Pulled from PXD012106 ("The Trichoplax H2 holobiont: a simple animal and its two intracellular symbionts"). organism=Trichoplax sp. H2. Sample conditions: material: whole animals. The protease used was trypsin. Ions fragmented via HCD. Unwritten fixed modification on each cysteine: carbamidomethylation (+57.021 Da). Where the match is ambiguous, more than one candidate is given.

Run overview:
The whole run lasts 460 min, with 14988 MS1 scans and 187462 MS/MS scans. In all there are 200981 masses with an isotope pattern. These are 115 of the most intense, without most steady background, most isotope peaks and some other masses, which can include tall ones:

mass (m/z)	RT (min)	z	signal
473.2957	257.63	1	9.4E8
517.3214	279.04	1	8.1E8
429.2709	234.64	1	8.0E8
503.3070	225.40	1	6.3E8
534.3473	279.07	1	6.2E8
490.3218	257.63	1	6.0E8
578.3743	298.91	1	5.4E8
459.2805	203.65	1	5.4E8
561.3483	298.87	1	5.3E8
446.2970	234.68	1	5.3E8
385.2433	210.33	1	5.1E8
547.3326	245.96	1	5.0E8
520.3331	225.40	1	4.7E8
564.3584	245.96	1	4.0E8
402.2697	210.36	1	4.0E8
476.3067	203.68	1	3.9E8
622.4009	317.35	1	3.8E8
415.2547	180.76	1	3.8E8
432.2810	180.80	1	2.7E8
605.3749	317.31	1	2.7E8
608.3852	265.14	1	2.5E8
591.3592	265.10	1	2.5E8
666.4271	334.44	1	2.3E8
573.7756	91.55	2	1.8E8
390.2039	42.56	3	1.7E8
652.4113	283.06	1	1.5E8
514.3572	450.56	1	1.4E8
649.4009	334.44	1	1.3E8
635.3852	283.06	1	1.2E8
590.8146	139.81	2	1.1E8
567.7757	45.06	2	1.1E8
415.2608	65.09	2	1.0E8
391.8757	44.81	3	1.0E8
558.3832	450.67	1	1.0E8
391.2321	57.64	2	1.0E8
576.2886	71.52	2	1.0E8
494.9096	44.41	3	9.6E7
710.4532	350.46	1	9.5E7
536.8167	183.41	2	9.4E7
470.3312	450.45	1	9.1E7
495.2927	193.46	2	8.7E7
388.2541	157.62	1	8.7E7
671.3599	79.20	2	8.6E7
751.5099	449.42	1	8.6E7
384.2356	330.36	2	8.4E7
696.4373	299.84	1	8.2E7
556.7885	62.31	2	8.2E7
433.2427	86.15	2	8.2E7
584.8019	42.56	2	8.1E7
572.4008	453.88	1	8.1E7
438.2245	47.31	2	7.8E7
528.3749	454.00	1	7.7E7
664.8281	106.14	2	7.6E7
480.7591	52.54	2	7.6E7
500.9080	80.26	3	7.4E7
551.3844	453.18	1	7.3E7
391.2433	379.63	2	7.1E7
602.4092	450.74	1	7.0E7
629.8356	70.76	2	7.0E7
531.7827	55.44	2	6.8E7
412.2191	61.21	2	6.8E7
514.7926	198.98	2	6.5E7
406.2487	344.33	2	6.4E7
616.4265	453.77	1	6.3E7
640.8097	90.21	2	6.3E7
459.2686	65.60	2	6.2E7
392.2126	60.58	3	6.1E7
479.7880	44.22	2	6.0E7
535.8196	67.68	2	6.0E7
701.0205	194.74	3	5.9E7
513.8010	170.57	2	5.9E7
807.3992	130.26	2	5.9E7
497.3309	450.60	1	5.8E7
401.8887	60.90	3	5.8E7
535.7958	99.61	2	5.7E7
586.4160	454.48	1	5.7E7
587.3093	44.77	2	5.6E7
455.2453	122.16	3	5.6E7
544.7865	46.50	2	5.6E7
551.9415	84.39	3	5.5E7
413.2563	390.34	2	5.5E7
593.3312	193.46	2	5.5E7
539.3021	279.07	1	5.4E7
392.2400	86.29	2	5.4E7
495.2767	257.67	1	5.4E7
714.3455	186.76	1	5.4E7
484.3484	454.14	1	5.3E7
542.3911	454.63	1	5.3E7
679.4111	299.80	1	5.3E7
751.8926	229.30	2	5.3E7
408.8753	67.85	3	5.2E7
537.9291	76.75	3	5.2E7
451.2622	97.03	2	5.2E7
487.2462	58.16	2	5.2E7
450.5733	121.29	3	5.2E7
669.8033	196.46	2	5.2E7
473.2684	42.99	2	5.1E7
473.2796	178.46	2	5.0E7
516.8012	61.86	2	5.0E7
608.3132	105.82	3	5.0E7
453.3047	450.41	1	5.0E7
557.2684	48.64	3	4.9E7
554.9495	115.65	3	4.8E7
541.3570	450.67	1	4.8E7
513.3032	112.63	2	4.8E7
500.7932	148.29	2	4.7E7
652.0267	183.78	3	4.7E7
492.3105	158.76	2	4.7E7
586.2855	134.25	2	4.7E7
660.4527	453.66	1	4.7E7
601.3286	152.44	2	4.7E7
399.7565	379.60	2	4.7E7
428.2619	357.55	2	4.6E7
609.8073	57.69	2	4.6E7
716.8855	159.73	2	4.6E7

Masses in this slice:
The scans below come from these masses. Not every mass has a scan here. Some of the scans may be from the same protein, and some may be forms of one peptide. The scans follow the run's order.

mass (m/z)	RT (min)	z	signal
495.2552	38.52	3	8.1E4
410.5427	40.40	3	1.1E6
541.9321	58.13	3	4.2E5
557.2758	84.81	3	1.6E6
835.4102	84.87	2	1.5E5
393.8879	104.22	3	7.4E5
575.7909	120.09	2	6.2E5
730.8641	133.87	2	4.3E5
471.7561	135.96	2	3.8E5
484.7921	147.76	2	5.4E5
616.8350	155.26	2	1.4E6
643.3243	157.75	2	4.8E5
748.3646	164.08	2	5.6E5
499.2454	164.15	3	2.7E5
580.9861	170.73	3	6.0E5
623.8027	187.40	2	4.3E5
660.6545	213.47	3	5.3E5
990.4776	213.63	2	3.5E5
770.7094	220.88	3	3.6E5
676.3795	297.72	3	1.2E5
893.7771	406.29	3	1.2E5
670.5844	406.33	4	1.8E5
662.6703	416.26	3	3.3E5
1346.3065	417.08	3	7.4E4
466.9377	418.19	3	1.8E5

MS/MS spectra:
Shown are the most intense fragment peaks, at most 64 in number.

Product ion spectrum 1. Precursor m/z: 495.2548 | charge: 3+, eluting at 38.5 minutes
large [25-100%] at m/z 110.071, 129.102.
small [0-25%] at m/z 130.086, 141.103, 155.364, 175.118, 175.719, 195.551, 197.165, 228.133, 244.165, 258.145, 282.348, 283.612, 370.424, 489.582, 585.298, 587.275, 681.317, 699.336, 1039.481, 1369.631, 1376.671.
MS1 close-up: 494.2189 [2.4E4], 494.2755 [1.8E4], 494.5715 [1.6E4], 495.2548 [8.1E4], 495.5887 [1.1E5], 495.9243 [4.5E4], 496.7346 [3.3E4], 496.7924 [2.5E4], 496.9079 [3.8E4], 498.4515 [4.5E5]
Peak labels: no assignments
Best candidate: no peptide assigned

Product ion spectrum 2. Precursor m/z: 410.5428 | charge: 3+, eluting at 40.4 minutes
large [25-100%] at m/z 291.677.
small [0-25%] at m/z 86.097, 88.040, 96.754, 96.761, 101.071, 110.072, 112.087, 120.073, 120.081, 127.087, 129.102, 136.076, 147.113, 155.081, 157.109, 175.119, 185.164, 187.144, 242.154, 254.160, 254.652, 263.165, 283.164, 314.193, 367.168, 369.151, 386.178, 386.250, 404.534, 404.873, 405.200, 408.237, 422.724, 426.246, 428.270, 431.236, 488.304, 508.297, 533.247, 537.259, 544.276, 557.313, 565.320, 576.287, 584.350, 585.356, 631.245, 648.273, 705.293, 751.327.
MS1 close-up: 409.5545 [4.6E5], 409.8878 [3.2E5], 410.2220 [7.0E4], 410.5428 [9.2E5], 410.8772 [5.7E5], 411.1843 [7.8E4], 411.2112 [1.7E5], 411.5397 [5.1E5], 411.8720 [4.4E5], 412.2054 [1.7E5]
Peak labels: no assignments
Best candidate: no peptide assigned

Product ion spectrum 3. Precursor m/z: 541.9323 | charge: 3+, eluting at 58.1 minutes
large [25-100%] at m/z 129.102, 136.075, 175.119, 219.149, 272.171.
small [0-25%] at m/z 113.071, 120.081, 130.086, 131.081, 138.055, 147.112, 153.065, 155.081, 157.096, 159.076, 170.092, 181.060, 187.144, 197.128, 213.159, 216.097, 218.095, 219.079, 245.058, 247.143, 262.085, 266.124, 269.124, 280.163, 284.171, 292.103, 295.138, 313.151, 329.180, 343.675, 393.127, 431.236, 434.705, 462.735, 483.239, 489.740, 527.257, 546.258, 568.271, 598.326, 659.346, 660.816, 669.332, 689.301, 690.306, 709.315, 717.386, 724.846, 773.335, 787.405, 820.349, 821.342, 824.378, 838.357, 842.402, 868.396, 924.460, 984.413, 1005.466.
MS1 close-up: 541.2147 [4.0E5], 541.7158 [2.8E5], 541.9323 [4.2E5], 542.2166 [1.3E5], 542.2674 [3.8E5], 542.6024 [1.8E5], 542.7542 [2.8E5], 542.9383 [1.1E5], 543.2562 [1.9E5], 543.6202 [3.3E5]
Peak labels: no assignments
Best candidate: no peptide assigned

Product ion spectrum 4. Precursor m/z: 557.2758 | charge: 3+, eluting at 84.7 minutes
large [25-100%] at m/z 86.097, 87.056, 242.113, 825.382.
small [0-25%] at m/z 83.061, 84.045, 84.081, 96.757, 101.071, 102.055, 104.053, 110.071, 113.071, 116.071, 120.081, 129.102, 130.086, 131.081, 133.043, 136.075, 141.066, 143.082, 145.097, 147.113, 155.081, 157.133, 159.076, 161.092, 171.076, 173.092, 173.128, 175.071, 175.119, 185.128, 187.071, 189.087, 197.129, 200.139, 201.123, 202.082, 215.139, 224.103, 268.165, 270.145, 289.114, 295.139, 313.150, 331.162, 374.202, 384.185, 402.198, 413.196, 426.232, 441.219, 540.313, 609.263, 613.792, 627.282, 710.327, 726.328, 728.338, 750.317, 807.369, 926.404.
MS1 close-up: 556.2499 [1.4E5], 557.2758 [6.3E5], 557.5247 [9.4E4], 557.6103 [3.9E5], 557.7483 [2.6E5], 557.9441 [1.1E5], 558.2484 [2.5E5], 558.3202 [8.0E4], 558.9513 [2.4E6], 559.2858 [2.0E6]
Peak labels: 175.119 y1 +R, 441.219 y3 +HE, 627.282 y5 +AD, 728.338 y6 +T, 825.382 y7 +P, 413.196 y7++, 613.792 y11++, 159.076 b2 +AS, 331.162 b4 +TA, 710.327 y6-H2O, 807.369 y7-H2O, 141.066 b2-H2O, 242.113 b3-H2O, 313.150 b4-H2O, 426.232 b5-H2O, 131.081 a2, 145.097 int(TA-CO), 155.081 int(TA-H2O), 157.133 int(AI-CO), 161.092 int(ST-CO), 171.076 int(ST-H2O), 173.092 int(TA), 173.128 int(IS-CO), 175.071 int(SS), 185.128 int(AI), 187.071 int(AD), 189.087 int(ST), 201.123 int(IS), 202.082 int(SN), 270.145 int(PTA), 289.114 int(SSN), 402.198 int(ISSN), 84.045 immonium E-H2O, 86.097 immonium L/I, 87.056 immonium N, 102.055 immonium E, 110.071 immonium H
Best candidate: ASTAISSNLPTADHER
Assignment confidence: very strong
Protein: Very long-chain specific acyl-CoA dehydrogenase, mitochondrial (TRIADDRAFT_31810, B3S9V6, Trichoplax adhaerens)

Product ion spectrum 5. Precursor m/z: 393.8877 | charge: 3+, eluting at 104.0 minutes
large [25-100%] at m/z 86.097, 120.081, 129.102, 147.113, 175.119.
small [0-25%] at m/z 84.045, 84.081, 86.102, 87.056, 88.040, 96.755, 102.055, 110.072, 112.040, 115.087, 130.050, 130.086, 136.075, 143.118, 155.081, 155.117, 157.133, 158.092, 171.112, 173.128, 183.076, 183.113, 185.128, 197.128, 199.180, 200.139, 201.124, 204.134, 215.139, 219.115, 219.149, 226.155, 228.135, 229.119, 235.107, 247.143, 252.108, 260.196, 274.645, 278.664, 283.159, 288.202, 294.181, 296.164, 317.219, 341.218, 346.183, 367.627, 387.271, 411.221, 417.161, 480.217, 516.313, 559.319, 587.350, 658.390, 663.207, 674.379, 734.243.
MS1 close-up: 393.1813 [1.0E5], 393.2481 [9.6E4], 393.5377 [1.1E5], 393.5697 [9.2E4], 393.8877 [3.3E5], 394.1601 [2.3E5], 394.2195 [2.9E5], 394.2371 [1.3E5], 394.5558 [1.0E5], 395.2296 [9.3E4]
Peak labels: 175.119 y1 +R, 288.202 y2 +L, 387.271 y3 +V, 516.313 y4 +E, 587.350 y5 +A, 294.181 y5++, 229.119 b2 +VE, 480.217 b4 +HN, 158.092 y1-NH3, 201.124 a2, 84.045 immonium E-H2O, 86.097 immonium L/I, 87.056 immonium N, 102.055 immonium E, 110.072 immonium H
Best candidate: VEHNLAEVLR
Assignment confidence: very strong
Protein: Very long-chain specific acyl-CoA dehydrogenase, mitochondrial (TRIADDRAFT_31810, B3S9V6, Trichoplax adhaerens)

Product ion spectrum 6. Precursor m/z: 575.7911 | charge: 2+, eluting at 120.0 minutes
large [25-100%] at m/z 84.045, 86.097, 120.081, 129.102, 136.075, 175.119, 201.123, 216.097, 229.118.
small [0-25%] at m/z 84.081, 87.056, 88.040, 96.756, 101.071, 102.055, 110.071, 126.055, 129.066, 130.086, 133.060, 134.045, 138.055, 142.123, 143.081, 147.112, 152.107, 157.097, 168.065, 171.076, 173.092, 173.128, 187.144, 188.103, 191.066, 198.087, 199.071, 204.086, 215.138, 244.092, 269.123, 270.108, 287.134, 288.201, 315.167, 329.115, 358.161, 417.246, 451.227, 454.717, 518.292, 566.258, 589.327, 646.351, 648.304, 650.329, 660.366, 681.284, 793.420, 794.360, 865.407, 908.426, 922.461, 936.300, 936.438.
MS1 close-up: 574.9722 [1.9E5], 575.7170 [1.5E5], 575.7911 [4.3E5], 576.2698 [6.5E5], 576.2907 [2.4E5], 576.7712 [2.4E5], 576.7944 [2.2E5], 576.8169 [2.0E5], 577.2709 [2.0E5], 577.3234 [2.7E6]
Peak labels: 175.119 y1 +R, 417.246 y3 +IE, 518.292 y4 +T, 589.327 y5 +A, 646.351 y6 +G, 793.420 y7 +F, 922.461 y8 +E, 229.118 b2 +VE, 358.161 b3 +E, 287.134 y2-NH3, 315.167 y6-NH3++, 201.123 a2, 84.045 immonium E-H2O, 86.097 immonium L/I, 102.055 immonium E, 120.081 immonium F
Best candidate: VEEFGATIER
Assignment confidence: very strong
Protein: Very long-chain specific acyl-CoA dehydrogenase, mitochondrial (TRIADDRAFT_31810, B3S9V6, Trichoplax adhaerens)

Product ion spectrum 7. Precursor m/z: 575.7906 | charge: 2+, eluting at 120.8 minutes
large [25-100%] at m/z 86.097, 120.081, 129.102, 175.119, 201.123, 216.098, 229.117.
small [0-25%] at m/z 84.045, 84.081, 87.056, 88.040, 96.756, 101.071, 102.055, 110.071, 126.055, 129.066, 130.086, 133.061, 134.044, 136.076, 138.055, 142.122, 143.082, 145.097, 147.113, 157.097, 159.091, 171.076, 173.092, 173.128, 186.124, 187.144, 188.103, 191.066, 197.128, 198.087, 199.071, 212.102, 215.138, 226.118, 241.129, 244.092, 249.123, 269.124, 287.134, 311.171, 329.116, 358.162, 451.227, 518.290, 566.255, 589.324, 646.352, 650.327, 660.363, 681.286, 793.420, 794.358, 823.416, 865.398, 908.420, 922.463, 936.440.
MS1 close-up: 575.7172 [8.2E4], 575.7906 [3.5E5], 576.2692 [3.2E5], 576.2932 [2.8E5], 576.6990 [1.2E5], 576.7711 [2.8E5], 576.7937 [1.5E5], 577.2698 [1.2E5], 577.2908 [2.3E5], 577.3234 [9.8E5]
The same precursor as scan 6. The peaks in common include that scan's b2, b3, y1, y4, y5, y6, y7 and y8.
Peak labels: 175.119 y1 +R, 518.290 y4 +TIE, 589.324 y5 +A, 646.352 y6 +G, 793.420 y7 +F, 922.463 y8 +E, 229.117 b2 +VE, 358.162 b3 +E, 287.134 y2-NH3, 201.123 a2, 84.045 immonium E-H2O, 86.097 immonium L/I, 102.055 immonium E, 120.081 immonium F
Best candidate: VEEFGATIER
Assignment confidence: very strong
Protein: Very long-chain specific acyl-CoA dehydrogenase, mitochondrial (TRIADDRAFT_31810, B3S9V6, Trichoplax adhaerens)

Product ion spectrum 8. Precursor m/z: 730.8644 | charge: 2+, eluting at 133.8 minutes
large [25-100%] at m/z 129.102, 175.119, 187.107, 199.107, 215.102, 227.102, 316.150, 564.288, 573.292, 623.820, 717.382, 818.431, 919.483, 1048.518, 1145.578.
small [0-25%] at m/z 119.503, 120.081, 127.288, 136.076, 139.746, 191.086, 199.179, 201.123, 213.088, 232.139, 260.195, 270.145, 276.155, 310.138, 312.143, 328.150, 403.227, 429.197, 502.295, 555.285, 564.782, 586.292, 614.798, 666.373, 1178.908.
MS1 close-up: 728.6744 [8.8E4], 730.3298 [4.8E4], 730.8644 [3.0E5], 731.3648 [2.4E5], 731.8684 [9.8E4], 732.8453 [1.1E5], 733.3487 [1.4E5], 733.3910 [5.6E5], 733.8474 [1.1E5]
Peak labels: 175.119 y1 +R, 403.227 y3 +ID, 502.295 y4 +V, 717.382 y6 +SQ, 818.431 y7 +T, 919.483 y8 +T, 1048.518 y9 +E, 1145.578 y10 +P, 573.292 y10++, 623.820 y11++ +T, 215.102 b2 +DV, 316.150 b3 +T, 564.288 y10-H2O++, 564.782 y10-NH3++, 187.107 a2, 199.107 int(TP), 201.123 int(VT), 227.102 int(PE), 310.138 int(TPE-H2O), 328.150 int(TPE), 429.197 int(TPET)
Best candidate: DVTPETTSQVIDR
Assignment confidence: moderate

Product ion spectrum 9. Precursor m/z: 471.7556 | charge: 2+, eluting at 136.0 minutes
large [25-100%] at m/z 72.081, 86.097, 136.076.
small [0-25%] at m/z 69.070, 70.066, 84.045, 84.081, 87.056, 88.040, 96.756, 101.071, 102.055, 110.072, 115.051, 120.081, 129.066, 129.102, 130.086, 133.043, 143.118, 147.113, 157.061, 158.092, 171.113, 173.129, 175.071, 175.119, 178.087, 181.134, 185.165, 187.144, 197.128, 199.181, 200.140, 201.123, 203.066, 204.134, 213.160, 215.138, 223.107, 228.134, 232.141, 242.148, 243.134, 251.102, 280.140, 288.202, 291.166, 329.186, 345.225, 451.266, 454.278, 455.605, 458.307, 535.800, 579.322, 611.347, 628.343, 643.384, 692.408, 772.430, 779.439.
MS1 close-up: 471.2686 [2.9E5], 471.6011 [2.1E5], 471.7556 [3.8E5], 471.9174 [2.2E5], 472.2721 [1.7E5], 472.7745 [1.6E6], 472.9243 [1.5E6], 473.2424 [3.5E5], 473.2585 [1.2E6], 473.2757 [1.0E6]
Peak labels: 175.119 y1 +R, 288.202 y2 +L, 451.266 y3 +Y, 579.322 y4 +Q, 692.408 y5 +L, 779.439 y6 +S, 251.102 b2 +YS, 158.092 y1-NH3, 223.107 a2, 84.045 immonium Q-NH3, 86.097 immonium L/I, 101.071 immonium Q, 136.076 immonium Y
Best candidate: YSLQYLR
Assignment confidence: very strong
Protein: Uroporphyrinogen decarboxylase (TRIADDRAFT_27704, B3S2I1, Trichoplax adhaerens)

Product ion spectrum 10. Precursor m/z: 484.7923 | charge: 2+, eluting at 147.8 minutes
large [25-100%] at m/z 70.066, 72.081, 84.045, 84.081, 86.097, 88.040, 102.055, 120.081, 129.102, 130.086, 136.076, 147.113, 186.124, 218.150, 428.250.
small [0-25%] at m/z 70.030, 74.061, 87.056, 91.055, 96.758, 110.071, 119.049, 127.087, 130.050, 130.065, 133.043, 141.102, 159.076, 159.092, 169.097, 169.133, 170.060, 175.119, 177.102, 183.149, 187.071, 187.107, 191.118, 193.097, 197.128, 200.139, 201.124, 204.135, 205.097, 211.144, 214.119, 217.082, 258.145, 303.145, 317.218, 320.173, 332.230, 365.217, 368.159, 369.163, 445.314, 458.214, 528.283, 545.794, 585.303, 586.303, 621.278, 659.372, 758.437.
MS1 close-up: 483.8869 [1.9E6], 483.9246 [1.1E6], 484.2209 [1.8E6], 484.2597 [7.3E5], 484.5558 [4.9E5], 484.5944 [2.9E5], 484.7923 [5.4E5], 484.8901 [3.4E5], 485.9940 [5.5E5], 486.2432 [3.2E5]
Peak labels: 147.113 y1 +K, 204.135 y2 +G, 317.218 y3 +I, 659.372 y6 +ENV, 758.437 y7 +V, 428.250 y8++ +P, 211.144 b2 +IP, 129.102 y1-H2O, 130.086 y1-NH3, 186.124 y2-H2O, 187.107 y2-NH3, 183.149 a2, 70.066 immonium P, 72.081 immonium V, 84.045 immonium E-H2O, 84.081 immonium K-NH3, 86.097 immonium L/I, 87.056 immonium N, 102.055 immonium E
Best candidate: IPVENVIGK
Assignment confidence: very strong
Protein: Very long-chain specific acyl-CoA dehydrogenase, mitochondrial (TRIADDRAFT_31810, B3S9V6, Trichoplax adhaerens)

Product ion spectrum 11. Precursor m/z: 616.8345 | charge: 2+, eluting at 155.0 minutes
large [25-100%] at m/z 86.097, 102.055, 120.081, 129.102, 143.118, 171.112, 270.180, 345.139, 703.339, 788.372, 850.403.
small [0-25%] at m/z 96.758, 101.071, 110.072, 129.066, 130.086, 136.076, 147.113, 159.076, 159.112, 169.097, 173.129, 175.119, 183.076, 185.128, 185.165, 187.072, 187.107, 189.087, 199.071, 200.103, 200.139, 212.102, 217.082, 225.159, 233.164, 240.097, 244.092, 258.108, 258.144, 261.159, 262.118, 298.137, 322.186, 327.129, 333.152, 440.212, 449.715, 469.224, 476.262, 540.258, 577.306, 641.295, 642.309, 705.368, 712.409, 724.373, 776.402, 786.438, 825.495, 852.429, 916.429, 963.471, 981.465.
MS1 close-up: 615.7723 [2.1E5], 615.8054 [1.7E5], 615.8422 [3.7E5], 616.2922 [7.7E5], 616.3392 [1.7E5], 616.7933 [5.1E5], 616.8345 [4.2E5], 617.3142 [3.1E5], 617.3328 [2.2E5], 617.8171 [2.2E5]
Peak labels: 147.113 y1 +K, 703.339 y6, 850.403 y7 +F, 171.112 b2 +GI, 270.180 b3 +V, 129.102 y1-H2O, 130.086 y1-NH3, 258.144 y2-NH3, 143.118 a2, 86.097 immonium L/I, 101.071 immonium Q, 102.055 immonium E, 120.081 immonium F
Best candidate: GIVLFGNEQQK
Assignment confidence: very strong
Protein: Very long-chain specific acyl-CoA dehydrogenase, mitochondrial (TRIADDRAFT_31810, B3S9V6, Trichoplax adhaerens)
Looks chimeric with: VSEQFTAM(ox)FR/2 at m/z 616.29, with 175.119 y1, 187.107 b2, 322.186 y2, 469.224 y3, 540.258 y4, 788.372 y6, 916.429 y7

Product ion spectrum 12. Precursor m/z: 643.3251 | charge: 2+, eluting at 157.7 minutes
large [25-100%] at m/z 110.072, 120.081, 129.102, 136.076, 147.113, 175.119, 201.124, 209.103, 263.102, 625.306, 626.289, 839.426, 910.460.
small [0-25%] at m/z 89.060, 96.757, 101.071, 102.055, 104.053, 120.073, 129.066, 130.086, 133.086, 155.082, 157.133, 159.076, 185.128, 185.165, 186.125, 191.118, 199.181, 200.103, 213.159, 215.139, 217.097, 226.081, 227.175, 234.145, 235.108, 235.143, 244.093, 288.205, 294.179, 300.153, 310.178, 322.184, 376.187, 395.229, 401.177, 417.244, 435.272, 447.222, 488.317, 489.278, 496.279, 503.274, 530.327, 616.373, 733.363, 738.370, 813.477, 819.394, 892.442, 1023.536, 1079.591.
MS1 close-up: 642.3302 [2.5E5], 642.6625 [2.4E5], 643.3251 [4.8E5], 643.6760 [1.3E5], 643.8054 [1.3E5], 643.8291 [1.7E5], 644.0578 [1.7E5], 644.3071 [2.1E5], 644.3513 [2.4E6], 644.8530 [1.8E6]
Peak labels: 147.113 y1 +K, 294.179 y2 +F, 395.229 y3 +T, 496.279 y4 +T, 738.370 y6 +NQ, 839.426 y7 +T, 910.460 y8 +A, 1023.536 y9 +I, 263.102 b2 +FD, 376.187 b3 +I, 447.222 b4 +A, 129.102 y1-H2O, 130.086 y1-NH3, 892.442 y8-H2O, 503.274 y9-H2O++, 235.108 a2, 300.153 int(DIA), 101.071 immonium Q, 120.081 immonium F
Best candidate: FDIATNQTTFK
Assignment confidence: very strong
Protein: Cytochrome P450 (TRIADDRAFT_29528, B3S5F4, Trichoplax adhaerens)

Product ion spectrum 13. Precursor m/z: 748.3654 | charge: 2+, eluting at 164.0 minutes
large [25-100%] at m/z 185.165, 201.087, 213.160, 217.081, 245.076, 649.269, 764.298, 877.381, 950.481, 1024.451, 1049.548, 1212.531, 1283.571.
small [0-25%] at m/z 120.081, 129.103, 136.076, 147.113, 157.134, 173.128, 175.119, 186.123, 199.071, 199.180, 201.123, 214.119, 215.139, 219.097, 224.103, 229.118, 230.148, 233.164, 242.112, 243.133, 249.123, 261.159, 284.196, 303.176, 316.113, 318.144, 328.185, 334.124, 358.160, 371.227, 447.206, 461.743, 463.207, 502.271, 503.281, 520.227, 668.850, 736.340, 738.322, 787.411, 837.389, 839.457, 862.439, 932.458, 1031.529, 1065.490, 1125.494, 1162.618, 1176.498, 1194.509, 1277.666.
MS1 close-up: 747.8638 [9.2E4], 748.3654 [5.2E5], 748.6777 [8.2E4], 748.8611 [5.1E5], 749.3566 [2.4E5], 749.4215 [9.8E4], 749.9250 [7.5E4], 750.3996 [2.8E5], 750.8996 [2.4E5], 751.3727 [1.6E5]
Peak labels: 175.119 y1 +R, 303.176 y2 +Q, 463.207 y3 +C, 520.227 y4 +G, 649.269 y5 +E, 764.298 y6 +D, 877.381 y7 +I, 1024.451 y8 +F, 1125.494 y9 +T, 1212.531 y10 +S, 1283.571 y11 +A, 213.160 b2 +VL, 284.196 b3 +A, 371.227 b4 +S, 1194.509 y10-H2O, 185.165 a2, 201.123 int(ID-CO), 217.081 int(DE-CO), 229.118 int(ID), 233.164 int(FI-CO), 245.076 int(DE), 249.123 int(TF), 261.159 int(FI), 358.160 int(IDE), 120.081 immonium F
Best candidate: VLASTFIDEGCQR
Assignment confidence: very strong
Protein: Very long-chain specific acyl-CoA dehydrogenase, mitochondrial (TRIADDRAFT_31810, B3S9V6, Trichoplax adhaerens)

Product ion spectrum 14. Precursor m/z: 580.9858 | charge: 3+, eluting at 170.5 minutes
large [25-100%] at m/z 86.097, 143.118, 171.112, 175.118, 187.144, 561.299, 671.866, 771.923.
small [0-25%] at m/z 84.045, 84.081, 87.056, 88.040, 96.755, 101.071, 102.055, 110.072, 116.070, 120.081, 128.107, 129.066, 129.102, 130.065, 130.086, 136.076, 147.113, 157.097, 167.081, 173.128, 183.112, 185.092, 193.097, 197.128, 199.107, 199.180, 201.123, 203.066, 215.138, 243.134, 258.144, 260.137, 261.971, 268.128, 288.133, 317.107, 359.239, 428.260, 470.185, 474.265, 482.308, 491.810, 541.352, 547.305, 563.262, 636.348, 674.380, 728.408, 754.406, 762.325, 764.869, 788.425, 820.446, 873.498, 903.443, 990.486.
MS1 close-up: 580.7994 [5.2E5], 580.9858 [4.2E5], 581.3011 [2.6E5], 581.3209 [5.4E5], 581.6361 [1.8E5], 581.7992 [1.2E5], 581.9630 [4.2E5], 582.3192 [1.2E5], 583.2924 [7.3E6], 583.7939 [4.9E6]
Peak labels: 175.118 y1 +R, 541.352 y4 +PIR, 491.810 y8++, 636.348 y10++ +CE, 671.866 y11++ +A, 728.408 y12++ +L, 771.923 y13++ +S, 820.446 y14++ +P, 547.305 y14+++, 199.107 b2 +TP, 268.128 b3-H2O, 171.112 a2, 258.144 a3, 84.045 immonium E-H2O, 86.097 immonium L/I, 101.071 immonium Q, 102.055 immonium E
Best candidate: TPSLACEVTLQPIRR
Assignment confidence: very strong
Protein: Uroporphyrinogen decarboxylase (TRIADDRAFT_27704, B3S2I1, Trichoplax adhaerens)
Looks chimeric with: GLSDNLSDLAR/2 at m/z 580.80, with 359.239 y3, 474.265 y4, 561.299 y5, 674.380 y6, 788.425 y7, 990.486 y9

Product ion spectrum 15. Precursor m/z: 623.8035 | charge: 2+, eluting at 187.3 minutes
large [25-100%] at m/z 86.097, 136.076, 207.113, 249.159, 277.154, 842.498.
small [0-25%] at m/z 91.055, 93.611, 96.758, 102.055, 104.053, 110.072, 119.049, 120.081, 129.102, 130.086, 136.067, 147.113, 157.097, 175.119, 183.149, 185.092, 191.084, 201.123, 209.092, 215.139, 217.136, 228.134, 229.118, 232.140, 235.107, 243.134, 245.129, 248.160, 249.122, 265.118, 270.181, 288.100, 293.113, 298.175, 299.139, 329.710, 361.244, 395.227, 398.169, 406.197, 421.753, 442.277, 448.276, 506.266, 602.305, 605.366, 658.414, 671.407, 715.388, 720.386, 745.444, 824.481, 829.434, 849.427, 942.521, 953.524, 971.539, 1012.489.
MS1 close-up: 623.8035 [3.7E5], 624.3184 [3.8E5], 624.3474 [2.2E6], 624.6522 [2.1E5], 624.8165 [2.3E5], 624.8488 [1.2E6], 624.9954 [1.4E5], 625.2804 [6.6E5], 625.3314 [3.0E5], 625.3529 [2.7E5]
Peak labels: 147.113 y1 +K, 248.160 y2 +T, 361.244 y3 +L, 605.366 y5 +PF, 720.386 y6 +D, 849.427 y7 +E, 1012.489 y8 +Y, 235.107 b2 +AY, 398.169 b3 +Y, 129.102 y1-H2O, 130.086 y1-NH3, 207.113 a2, 86.097 immonium L/I, 102.055 immonium E, 120.081 immonium F, 136.076 immonium Y
Best candidate: AYYEDPFLTK
Assignment confidence: very strong
Protein: Riboflavin kinase (TRIADDRAFT_52300, B3RHX0, Trichoplax adhaerens)
Looks chimeric with: SSMINLCPIGR/2 at m/z 624.32, with 175.119 y1, 232.140 y2, 442.277 y4, 602.305 y5, 715.388 y6, 829.434 y7, 942.521 y8

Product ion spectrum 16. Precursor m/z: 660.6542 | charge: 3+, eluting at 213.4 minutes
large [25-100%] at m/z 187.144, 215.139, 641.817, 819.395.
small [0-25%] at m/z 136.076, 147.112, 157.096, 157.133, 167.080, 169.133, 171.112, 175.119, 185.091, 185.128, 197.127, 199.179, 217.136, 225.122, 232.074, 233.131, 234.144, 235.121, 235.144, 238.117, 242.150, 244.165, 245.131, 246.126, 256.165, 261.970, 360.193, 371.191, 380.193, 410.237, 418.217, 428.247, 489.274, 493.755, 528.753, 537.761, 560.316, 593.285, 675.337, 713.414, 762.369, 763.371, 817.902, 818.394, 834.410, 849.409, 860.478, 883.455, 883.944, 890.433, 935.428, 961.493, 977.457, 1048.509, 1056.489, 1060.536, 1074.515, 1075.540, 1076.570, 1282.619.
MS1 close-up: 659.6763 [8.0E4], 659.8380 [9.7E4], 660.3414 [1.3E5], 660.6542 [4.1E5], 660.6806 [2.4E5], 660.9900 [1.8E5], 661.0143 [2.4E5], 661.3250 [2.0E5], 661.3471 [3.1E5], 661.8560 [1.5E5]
Peak labels: 175.119 y1 +R, 489.274 y4 +NSI, 560.316 y5 +A, 675.337 y6 +D, 762.369 y7 +S, 819.395 y8 +G, 890.433 y9 +A, 977.457 y10 +S, 1074.515 y11 +P, 537.761 y11++, 185.128 b2 +IA, 256.165 b3 +A, 1056.489 y11-H2O, 528.753 y11-H2O++, 593.285 y12-H2O++, 157.133 a2
Best candidate: IAAFCLTEPSAGSDANSIR
Assignment confidence: very strong
Protein: Very long-chain specific acyl-CoA dehydrogenase, mitochondrial (TRIADDRAFT_31810, B3S9V6, Trichoplax adhaerens)

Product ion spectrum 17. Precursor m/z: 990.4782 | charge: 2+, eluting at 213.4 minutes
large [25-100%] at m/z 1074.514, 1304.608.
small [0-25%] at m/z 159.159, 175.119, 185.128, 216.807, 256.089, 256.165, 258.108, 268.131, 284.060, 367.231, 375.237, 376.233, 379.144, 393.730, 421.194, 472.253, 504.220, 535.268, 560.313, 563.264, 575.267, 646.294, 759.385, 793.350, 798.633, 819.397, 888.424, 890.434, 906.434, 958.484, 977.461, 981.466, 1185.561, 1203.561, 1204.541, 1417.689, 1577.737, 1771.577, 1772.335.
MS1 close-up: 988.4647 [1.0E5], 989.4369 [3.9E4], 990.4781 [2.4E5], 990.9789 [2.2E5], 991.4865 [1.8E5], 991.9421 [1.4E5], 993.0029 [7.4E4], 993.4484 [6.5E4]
Same neutral mass as scan 16, at another charge and at about the same time. Shared peaks include that scan's b2, b3, y1, y5, y8, y9, y10 and y11.
Peak labels: 175.119 y1 +R, 375.237 y3 +SI, 560.313 y5 +AN, 819.397 y8 +GSD, 890.434 y9 +A, 977.461 y10 +S, 1074.514 y11 +P, 1203.561 y12 +E, 1304.608 y13 +T, 1417.689 y14 +L, 1577.737 y15 +C, 185.128 b2 +IA, 256.165 b3 +A, 563.264 b5 +FC, 906.434 b8 +LTE, 472.253 y4-NH3, 1185.561 y12-H2O, 759.385 b7-H2O, 888.424 b8-H2O, 535.268 a5, 981.466 precursor-H2O++, 379.144 int(AFC)
Best candidate: IAAFCLTEPSAGSDANSIR
Assignment confidence: very strong
Protein: Very long-chain specific acyl-CoA dehydrogenase, mitochondrial (TRIADDRAFT_31810, B3S9V6, Trichoplax adhaerens)

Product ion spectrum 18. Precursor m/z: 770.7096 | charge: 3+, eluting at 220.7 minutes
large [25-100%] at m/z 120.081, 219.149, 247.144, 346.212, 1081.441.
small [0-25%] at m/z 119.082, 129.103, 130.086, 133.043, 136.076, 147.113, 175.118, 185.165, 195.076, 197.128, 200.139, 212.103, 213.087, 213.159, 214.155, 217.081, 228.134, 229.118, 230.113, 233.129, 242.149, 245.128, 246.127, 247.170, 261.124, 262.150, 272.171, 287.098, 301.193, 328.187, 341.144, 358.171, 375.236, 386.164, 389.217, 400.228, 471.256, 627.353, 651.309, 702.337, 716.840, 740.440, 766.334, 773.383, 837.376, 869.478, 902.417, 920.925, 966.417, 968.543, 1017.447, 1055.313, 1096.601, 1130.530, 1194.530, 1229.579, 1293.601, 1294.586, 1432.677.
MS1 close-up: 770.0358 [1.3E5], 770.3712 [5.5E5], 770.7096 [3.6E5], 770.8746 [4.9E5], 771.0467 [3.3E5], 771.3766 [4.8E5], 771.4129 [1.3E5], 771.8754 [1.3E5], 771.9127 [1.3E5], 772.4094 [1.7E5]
Peak labels: 147.113 y1 +K, 1432.677 y13, 716.840 y13++, 230.113 b2 +TQ, 358.171 b3 +Q, 471.256 b4 +L, 129.103 y1-H2O, 130.086 y1-NH3, 212.103 b2-H2O, 213.087 b2-NH3, 341.144 b3-NH3, 389.217 int(QLF), 120.081 immonium F, 136.076 immonium Y
Best candidate: TQQLFPYPDALDDESKDTVK
Assignment confidence: strong
Protein: Very long-chain specific acyl-CoA dehydrogenase, mitochondrial (TRIADDRAFT_31810, B3S9V6, Trichoplax adhaerens)
Looks chimeric with: NLTDQVEINLQPR/2 at m/z 770.41, with 175.118 y1, 228.134 b2, 272.171 y2, 400.228 y3, 627.353 y5, 740.440 y6, 869.478 y7

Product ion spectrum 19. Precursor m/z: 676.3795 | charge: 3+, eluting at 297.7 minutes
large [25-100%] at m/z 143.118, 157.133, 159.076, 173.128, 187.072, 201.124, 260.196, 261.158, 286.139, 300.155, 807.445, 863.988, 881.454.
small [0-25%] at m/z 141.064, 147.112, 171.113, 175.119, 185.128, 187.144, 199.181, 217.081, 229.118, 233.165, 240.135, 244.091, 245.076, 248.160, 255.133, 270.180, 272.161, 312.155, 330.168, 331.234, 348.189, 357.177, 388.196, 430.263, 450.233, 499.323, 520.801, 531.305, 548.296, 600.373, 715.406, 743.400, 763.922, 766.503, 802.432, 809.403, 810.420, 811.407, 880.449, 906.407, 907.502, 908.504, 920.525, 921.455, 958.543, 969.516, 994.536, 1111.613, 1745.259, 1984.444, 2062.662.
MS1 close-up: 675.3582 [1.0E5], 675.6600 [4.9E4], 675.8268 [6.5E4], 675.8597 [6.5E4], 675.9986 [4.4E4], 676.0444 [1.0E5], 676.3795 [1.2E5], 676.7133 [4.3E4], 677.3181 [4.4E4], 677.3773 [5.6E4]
Peak labels: no assignments
Best candidate: not identified

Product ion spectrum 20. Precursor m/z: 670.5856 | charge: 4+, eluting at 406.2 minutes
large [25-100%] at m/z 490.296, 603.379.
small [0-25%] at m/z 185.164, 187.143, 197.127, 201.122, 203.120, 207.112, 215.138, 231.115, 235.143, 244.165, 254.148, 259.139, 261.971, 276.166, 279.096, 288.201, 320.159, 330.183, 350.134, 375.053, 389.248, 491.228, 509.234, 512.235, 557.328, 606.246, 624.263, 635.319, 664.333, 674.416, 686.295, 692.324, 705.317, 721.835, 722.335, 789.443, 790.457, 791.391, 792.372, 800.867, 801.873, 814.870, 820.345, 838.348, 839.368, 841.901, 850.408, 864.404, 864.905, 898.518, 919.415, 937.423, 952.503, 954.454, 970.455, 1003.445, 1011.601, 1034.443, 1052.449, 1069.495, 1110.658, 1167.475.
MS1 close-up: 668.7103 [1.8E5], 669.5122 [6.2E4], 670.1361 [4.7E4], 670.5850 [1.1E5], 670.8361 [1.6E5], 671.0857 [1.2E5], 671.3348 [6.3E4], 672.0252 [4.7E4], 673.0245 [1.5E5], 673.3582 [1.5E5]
Peak labels: 276.166 y2 +TR, 389.248 y3 +L, 490.296 y4 +T, 603.379 y5 +I, 674.416 y6 +A, 789.443 y7 +D, 952.503 y8 +Y, 509.234 b4, 624.263 b5 +D, 838.348 b7 +VD, 937.423 b8 +V, 1052.449 b9 +D, 1167.475 b10 +D, 814.870 b14++, 864.404 b15++ +V, 1003.445 b17++ +YD, 259.139 y2-NH3, 491.228 b4-H2O, 606.246 b5-H2O, 705.317 b6-H2O, 820.345 b7-H2O, 919.415 b8-H2O, 1034.443 b9-H2O, 215.138 a2, 279.096 int(YD), 320.159 int(GYV), 350.134 int(YDA), 864.905 b15++ isotope
Best candidate: ELEHDVDVDDKLGYVYDAITLTR
Assignment confidence: very strong
Protein: Uroporphyrinogen decarboxylase (TRIADDRAFT_27704, B3S2I1, Trichoplax adhaerens)

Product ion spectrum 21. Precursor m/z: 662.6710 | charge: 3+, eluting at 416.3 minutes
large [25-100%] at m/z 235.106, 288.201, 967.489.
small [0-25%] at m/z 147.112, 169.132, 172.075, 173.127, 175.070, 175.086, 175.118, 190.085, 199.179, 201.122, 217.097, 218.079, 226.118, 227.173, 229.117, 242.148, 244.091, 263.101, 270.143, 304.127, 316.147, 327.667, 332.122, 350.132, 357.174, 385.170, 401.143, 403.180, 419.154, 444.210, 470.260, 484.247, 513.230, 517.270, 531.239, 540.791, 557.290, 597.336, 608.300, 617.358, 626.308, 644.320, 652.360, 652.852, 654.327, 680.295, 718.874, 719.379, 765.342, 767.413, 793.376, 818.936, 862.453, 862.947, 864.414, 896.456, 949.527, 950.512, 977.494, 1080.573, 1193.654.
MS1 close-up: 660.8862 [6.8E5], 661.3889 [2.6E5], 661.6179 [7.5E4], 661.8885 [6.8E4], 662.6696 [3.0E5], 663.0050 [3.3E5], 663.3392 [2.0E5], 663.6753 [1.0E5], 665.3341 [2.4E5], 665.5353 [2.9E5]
Peak labels: 175.118 y1 +R, 288.201 y2 +I, 517.270 y4 +ND, 654.327 y5 +H, 327.667 y5++, 767.413 y6 +I, 896.456 y7 +E, 967.489 y8 +A, 484.247 y8++, 1080.573 y9 +I, 540.791 y9++, 1193.654 y10 +L, 597.336 y10++, 718.874 y12++ +DQ, 818.936 y14++ +SL, 862.453 y15++ +S, 263.101 b2 +DF, 350.132 b3 +S, 652.360 y11-H2O++, 652.852 y11-NH3++, 332.122 b3-H2O, 419.154 b4-H2O, 235.106 a2, 173.127 int(SL-CO), 175.070 int(SS), 199.179 int(LI-CO), 201.122 int(SL), 227.173 int(LI), 229.117 int(LD), 242.148 int(QL), 244.091 int(DQ), 316.147 int(SLD), 357.174 int(LDQ), 403.180 int(SSLD), 470.260 int(LDQL), 719.379 y12++ isotope, 862.947 y15++ isotope
Best candidate: DFSSLDQLIAEIHNDIR
Assignment confidence: very strong
Protein: Riboflavin kinase (TRIADDRAFT_52300, B3RHX0, Trichoplax adhaerens)

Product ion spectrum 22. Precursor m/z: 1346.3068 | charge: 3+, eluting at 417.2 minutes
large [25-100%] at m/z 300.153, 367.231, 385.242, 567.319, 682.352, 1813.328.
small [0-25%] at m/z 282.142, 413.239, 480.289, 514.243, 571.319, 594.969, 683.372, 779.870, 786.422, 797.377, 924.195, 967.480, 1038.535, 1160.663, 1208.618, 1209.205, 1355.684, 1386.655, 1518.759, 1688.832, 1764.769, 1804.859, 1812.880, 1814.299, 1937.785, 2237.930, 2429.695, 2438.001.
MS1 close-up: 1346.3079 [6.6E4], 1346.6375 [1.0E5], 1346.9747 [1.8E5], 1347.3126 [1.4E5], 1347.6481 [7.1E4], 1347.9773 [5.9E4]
Peak labels: 480.289 y4, 567.319 y5 +S, 682.352 y6 +D, 797.377 y7 +D, 967.480 y9 +AV, 1038.535 y10 +A, 1208.618 y12 +GL, 1355.684 y13 +F, 1518.759 y14 +Y, 1688.832 y16 +GI, 1812.880 y35++, 300.153 b3 +ELG, 413.239 b4 +I, 282.142 b3-H2O, 385.242 a4
Best candidate: ELGIPTANFSENVMESLAGDTGN(deam)GIYFGLAAVDDSPVHK
Assignment confidence: moderate
Runners-up: ELGIPTANFSEN(deam)VMESLAGDTGNGIYFGLAAVDDSPVHK - very weak; ELGIPTAN(deam)FSENVMESLAGDTGNGIYFGLAAVDDSPVHK - very weak
Protein: Riboflavin kinase (TRIADDRAFT_52300, B3RHX0, Trichoplax adhaerens)

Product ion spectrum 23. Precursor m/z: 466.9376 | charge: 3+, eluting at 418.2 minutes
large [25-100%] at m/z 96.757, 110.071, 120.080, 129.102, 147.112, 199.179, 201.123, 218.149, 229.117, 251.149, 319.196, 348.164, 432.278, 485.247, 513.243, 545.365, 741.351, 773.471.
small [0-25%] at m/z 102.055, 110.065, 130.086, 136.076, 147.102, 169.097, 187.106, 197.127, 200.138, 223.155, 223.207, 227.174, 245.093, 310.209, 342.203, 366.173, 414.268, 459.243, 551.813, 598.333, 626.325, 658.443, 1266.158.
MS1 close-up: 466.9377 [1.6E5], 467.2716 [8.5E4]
Peak labels: 147.112 y1 +K, 218.149 y2 +A, 319.196 y3 +T, 432.278 y4 +L, 545.365 y5 +L, 658.443 y6 +I, 773.471 y7 +D, 251.149 b2 +HL, 366.173 b3 +D, 513.243 b4 +F, 626.325 b5 +L, 741.351 b6 +D, 129.102 y1-H2O, 130.086 y1-NH3, 200.138 y2-H2O, 201.123 y2-NH3, 414.268 y4-H2O, 348.164 b3-H2O, 223.155 a2, 485.247 a4, 598.333 a5, 199.179 int(IL-CO), 227.174 int(IL), 229.117 int(LD), 342.203 int(LDI), 110.071 immonium H, 120.080 immonium F
Best candidate: HLDFLDILLTAK
Assignment confidence: very strong
Protein: Cytochrome P450 (TRIADDRAFT_29528, B3S5F4, Trichoplax adhaerens)

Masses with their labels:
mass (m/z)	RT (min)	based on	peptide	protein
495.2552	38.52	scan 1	no label	-
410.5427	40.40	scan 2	no label	-
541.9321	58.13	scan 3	no label	-
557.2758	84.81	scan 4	ASTAISSNLPTADHER	Very long-chain specific acyl-CoA dehydrogenase, mitochondrial (B3S9V6)
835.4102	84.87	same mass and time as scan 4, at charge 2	ASTAISSNLPTADHER	Very long-chain specific acyl-CoA dehydrogenase, mitochondrial (B3S9V6)
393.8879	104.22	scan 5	VEHNLAEVLR	Very long-chain specific acyl-CoA dehydrogenase, mitochondrial (B3S9V6)
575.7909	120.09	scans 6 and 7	VEEFGATIER	Very long-chain specific acyl-CoA dehydrogenase, mitochondrial (B3S9V6)
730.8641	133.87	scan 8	DVTPETTSQVIDR (uncertain)	-
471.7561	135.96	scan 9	YSLQYLR	Uroporphyrinogen decarboxylase (B3S2I1)
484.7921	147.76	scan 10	IPVENVIGK	Very long-chain specific acyl-CoA dehydrogenase, mitochondrial (B3S9V6)
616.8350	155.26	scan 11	GIVLFGNEQQK	Very long-chain specific acyl-CoA dehydrogenase, mitochondrial (B3S9V6)
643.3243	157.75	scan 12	FDIATNQTTFK	Cytochrome P450 (B3S5F4)
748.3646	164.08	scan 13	VLASTFIDEGCQR	Very long-chain specific acyl-CoA dehydrogenase, mitochondrial (B3S9V6)
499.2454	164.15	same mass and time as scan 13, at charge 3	VLASTFIDEGCQR	Very long-chain specific acyl-CoA dehydrogenase, mitochondrial (B3S9V6)
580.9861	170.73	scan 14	TPSLACEVTLQPIRR	Uroporphyrinogen decarboxylase (B3S2I1)
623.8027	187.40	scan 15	AYYEDPFLTK	Riboflavin kinase (B3RHX0)
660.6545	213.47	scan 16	IAAFCLTEPSAGSDANSIR	Very long-chain specific acyl-CoA dehydrogenase, mitochondrial (B3S9V6)
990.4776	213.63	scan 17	IAAFCLTEPSAGSDANSIR	Very long-chain specific acyl-CoA dehydrogenase, mitochondrial (B3S9V6)
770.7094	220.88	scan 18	TQQLFPYPDALDDESKDTVK	Very long-chain specific acyl-CoA dehydrogenase, mitochondrial (B3S9V6)
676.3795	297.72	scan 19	no label	-
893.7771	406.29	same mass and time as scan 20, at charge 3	ELEHDVDVDDKLGYVYDAITLTR	Uroporphyrinogen decarboxylase (B3S2I1)
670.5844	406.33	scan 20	ELEHDVDVDDKLGYVYDAITLTR	Uroporphyrinogen decarboxylase (B3S2I1)
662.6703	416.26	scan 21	DFSSLDQLIAEIHNDIR	Riboflavin kinase (B3RHX0)
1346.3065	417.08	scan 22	ELGIPTANFSENVMESLAGDTGN(deam)GIYFGLAAVDDSPVHK (uncertain)	Riboflavin kinase (B3RHX0)
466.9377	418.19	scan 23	HLDFLDILLTAK	Cytochrome P450 (B3S5F4)

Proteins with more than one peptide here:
- Scans 4, 5, 6, 7, 10, 11, 13, 16, 17 and 18: 8 peptides of Very long-chain specific acyl-CoA dehydrogenase, mitochondrial (TRIADDRAFT_31810, B3S9V6, Trichoplax adhaerens). These scans cover residues 34-53, 138-148, 161-179, 267-275, 490-499 and 535-573 of its 604 residues.
- Scans 9, 14 and 20: 3 peptides of Uroporphyrinogen decarboxylase (TRIADDRAFT_27704, B3S2I1, Trichoplax adhaerens). These scans cover residues 64-78, 123-145 and 235-241 of its 368 residues.
- Scans 12 and 23: 2 peptides of Cytochrome P450 (TRIADDRAFT_29528, B3S5F4, Trichoplax adhaerens). These scans cover residues 249-260 and 440-450 of its 471 residues.
- Scans 15, 21 and 22: 3 peptides of Riboflavin kinase (TRIADDRAFT_52300, B3RHX0, Trichoplax adhaerens). These scans cover residues 26-64, 112-128 and 141-150 of its 155 residues.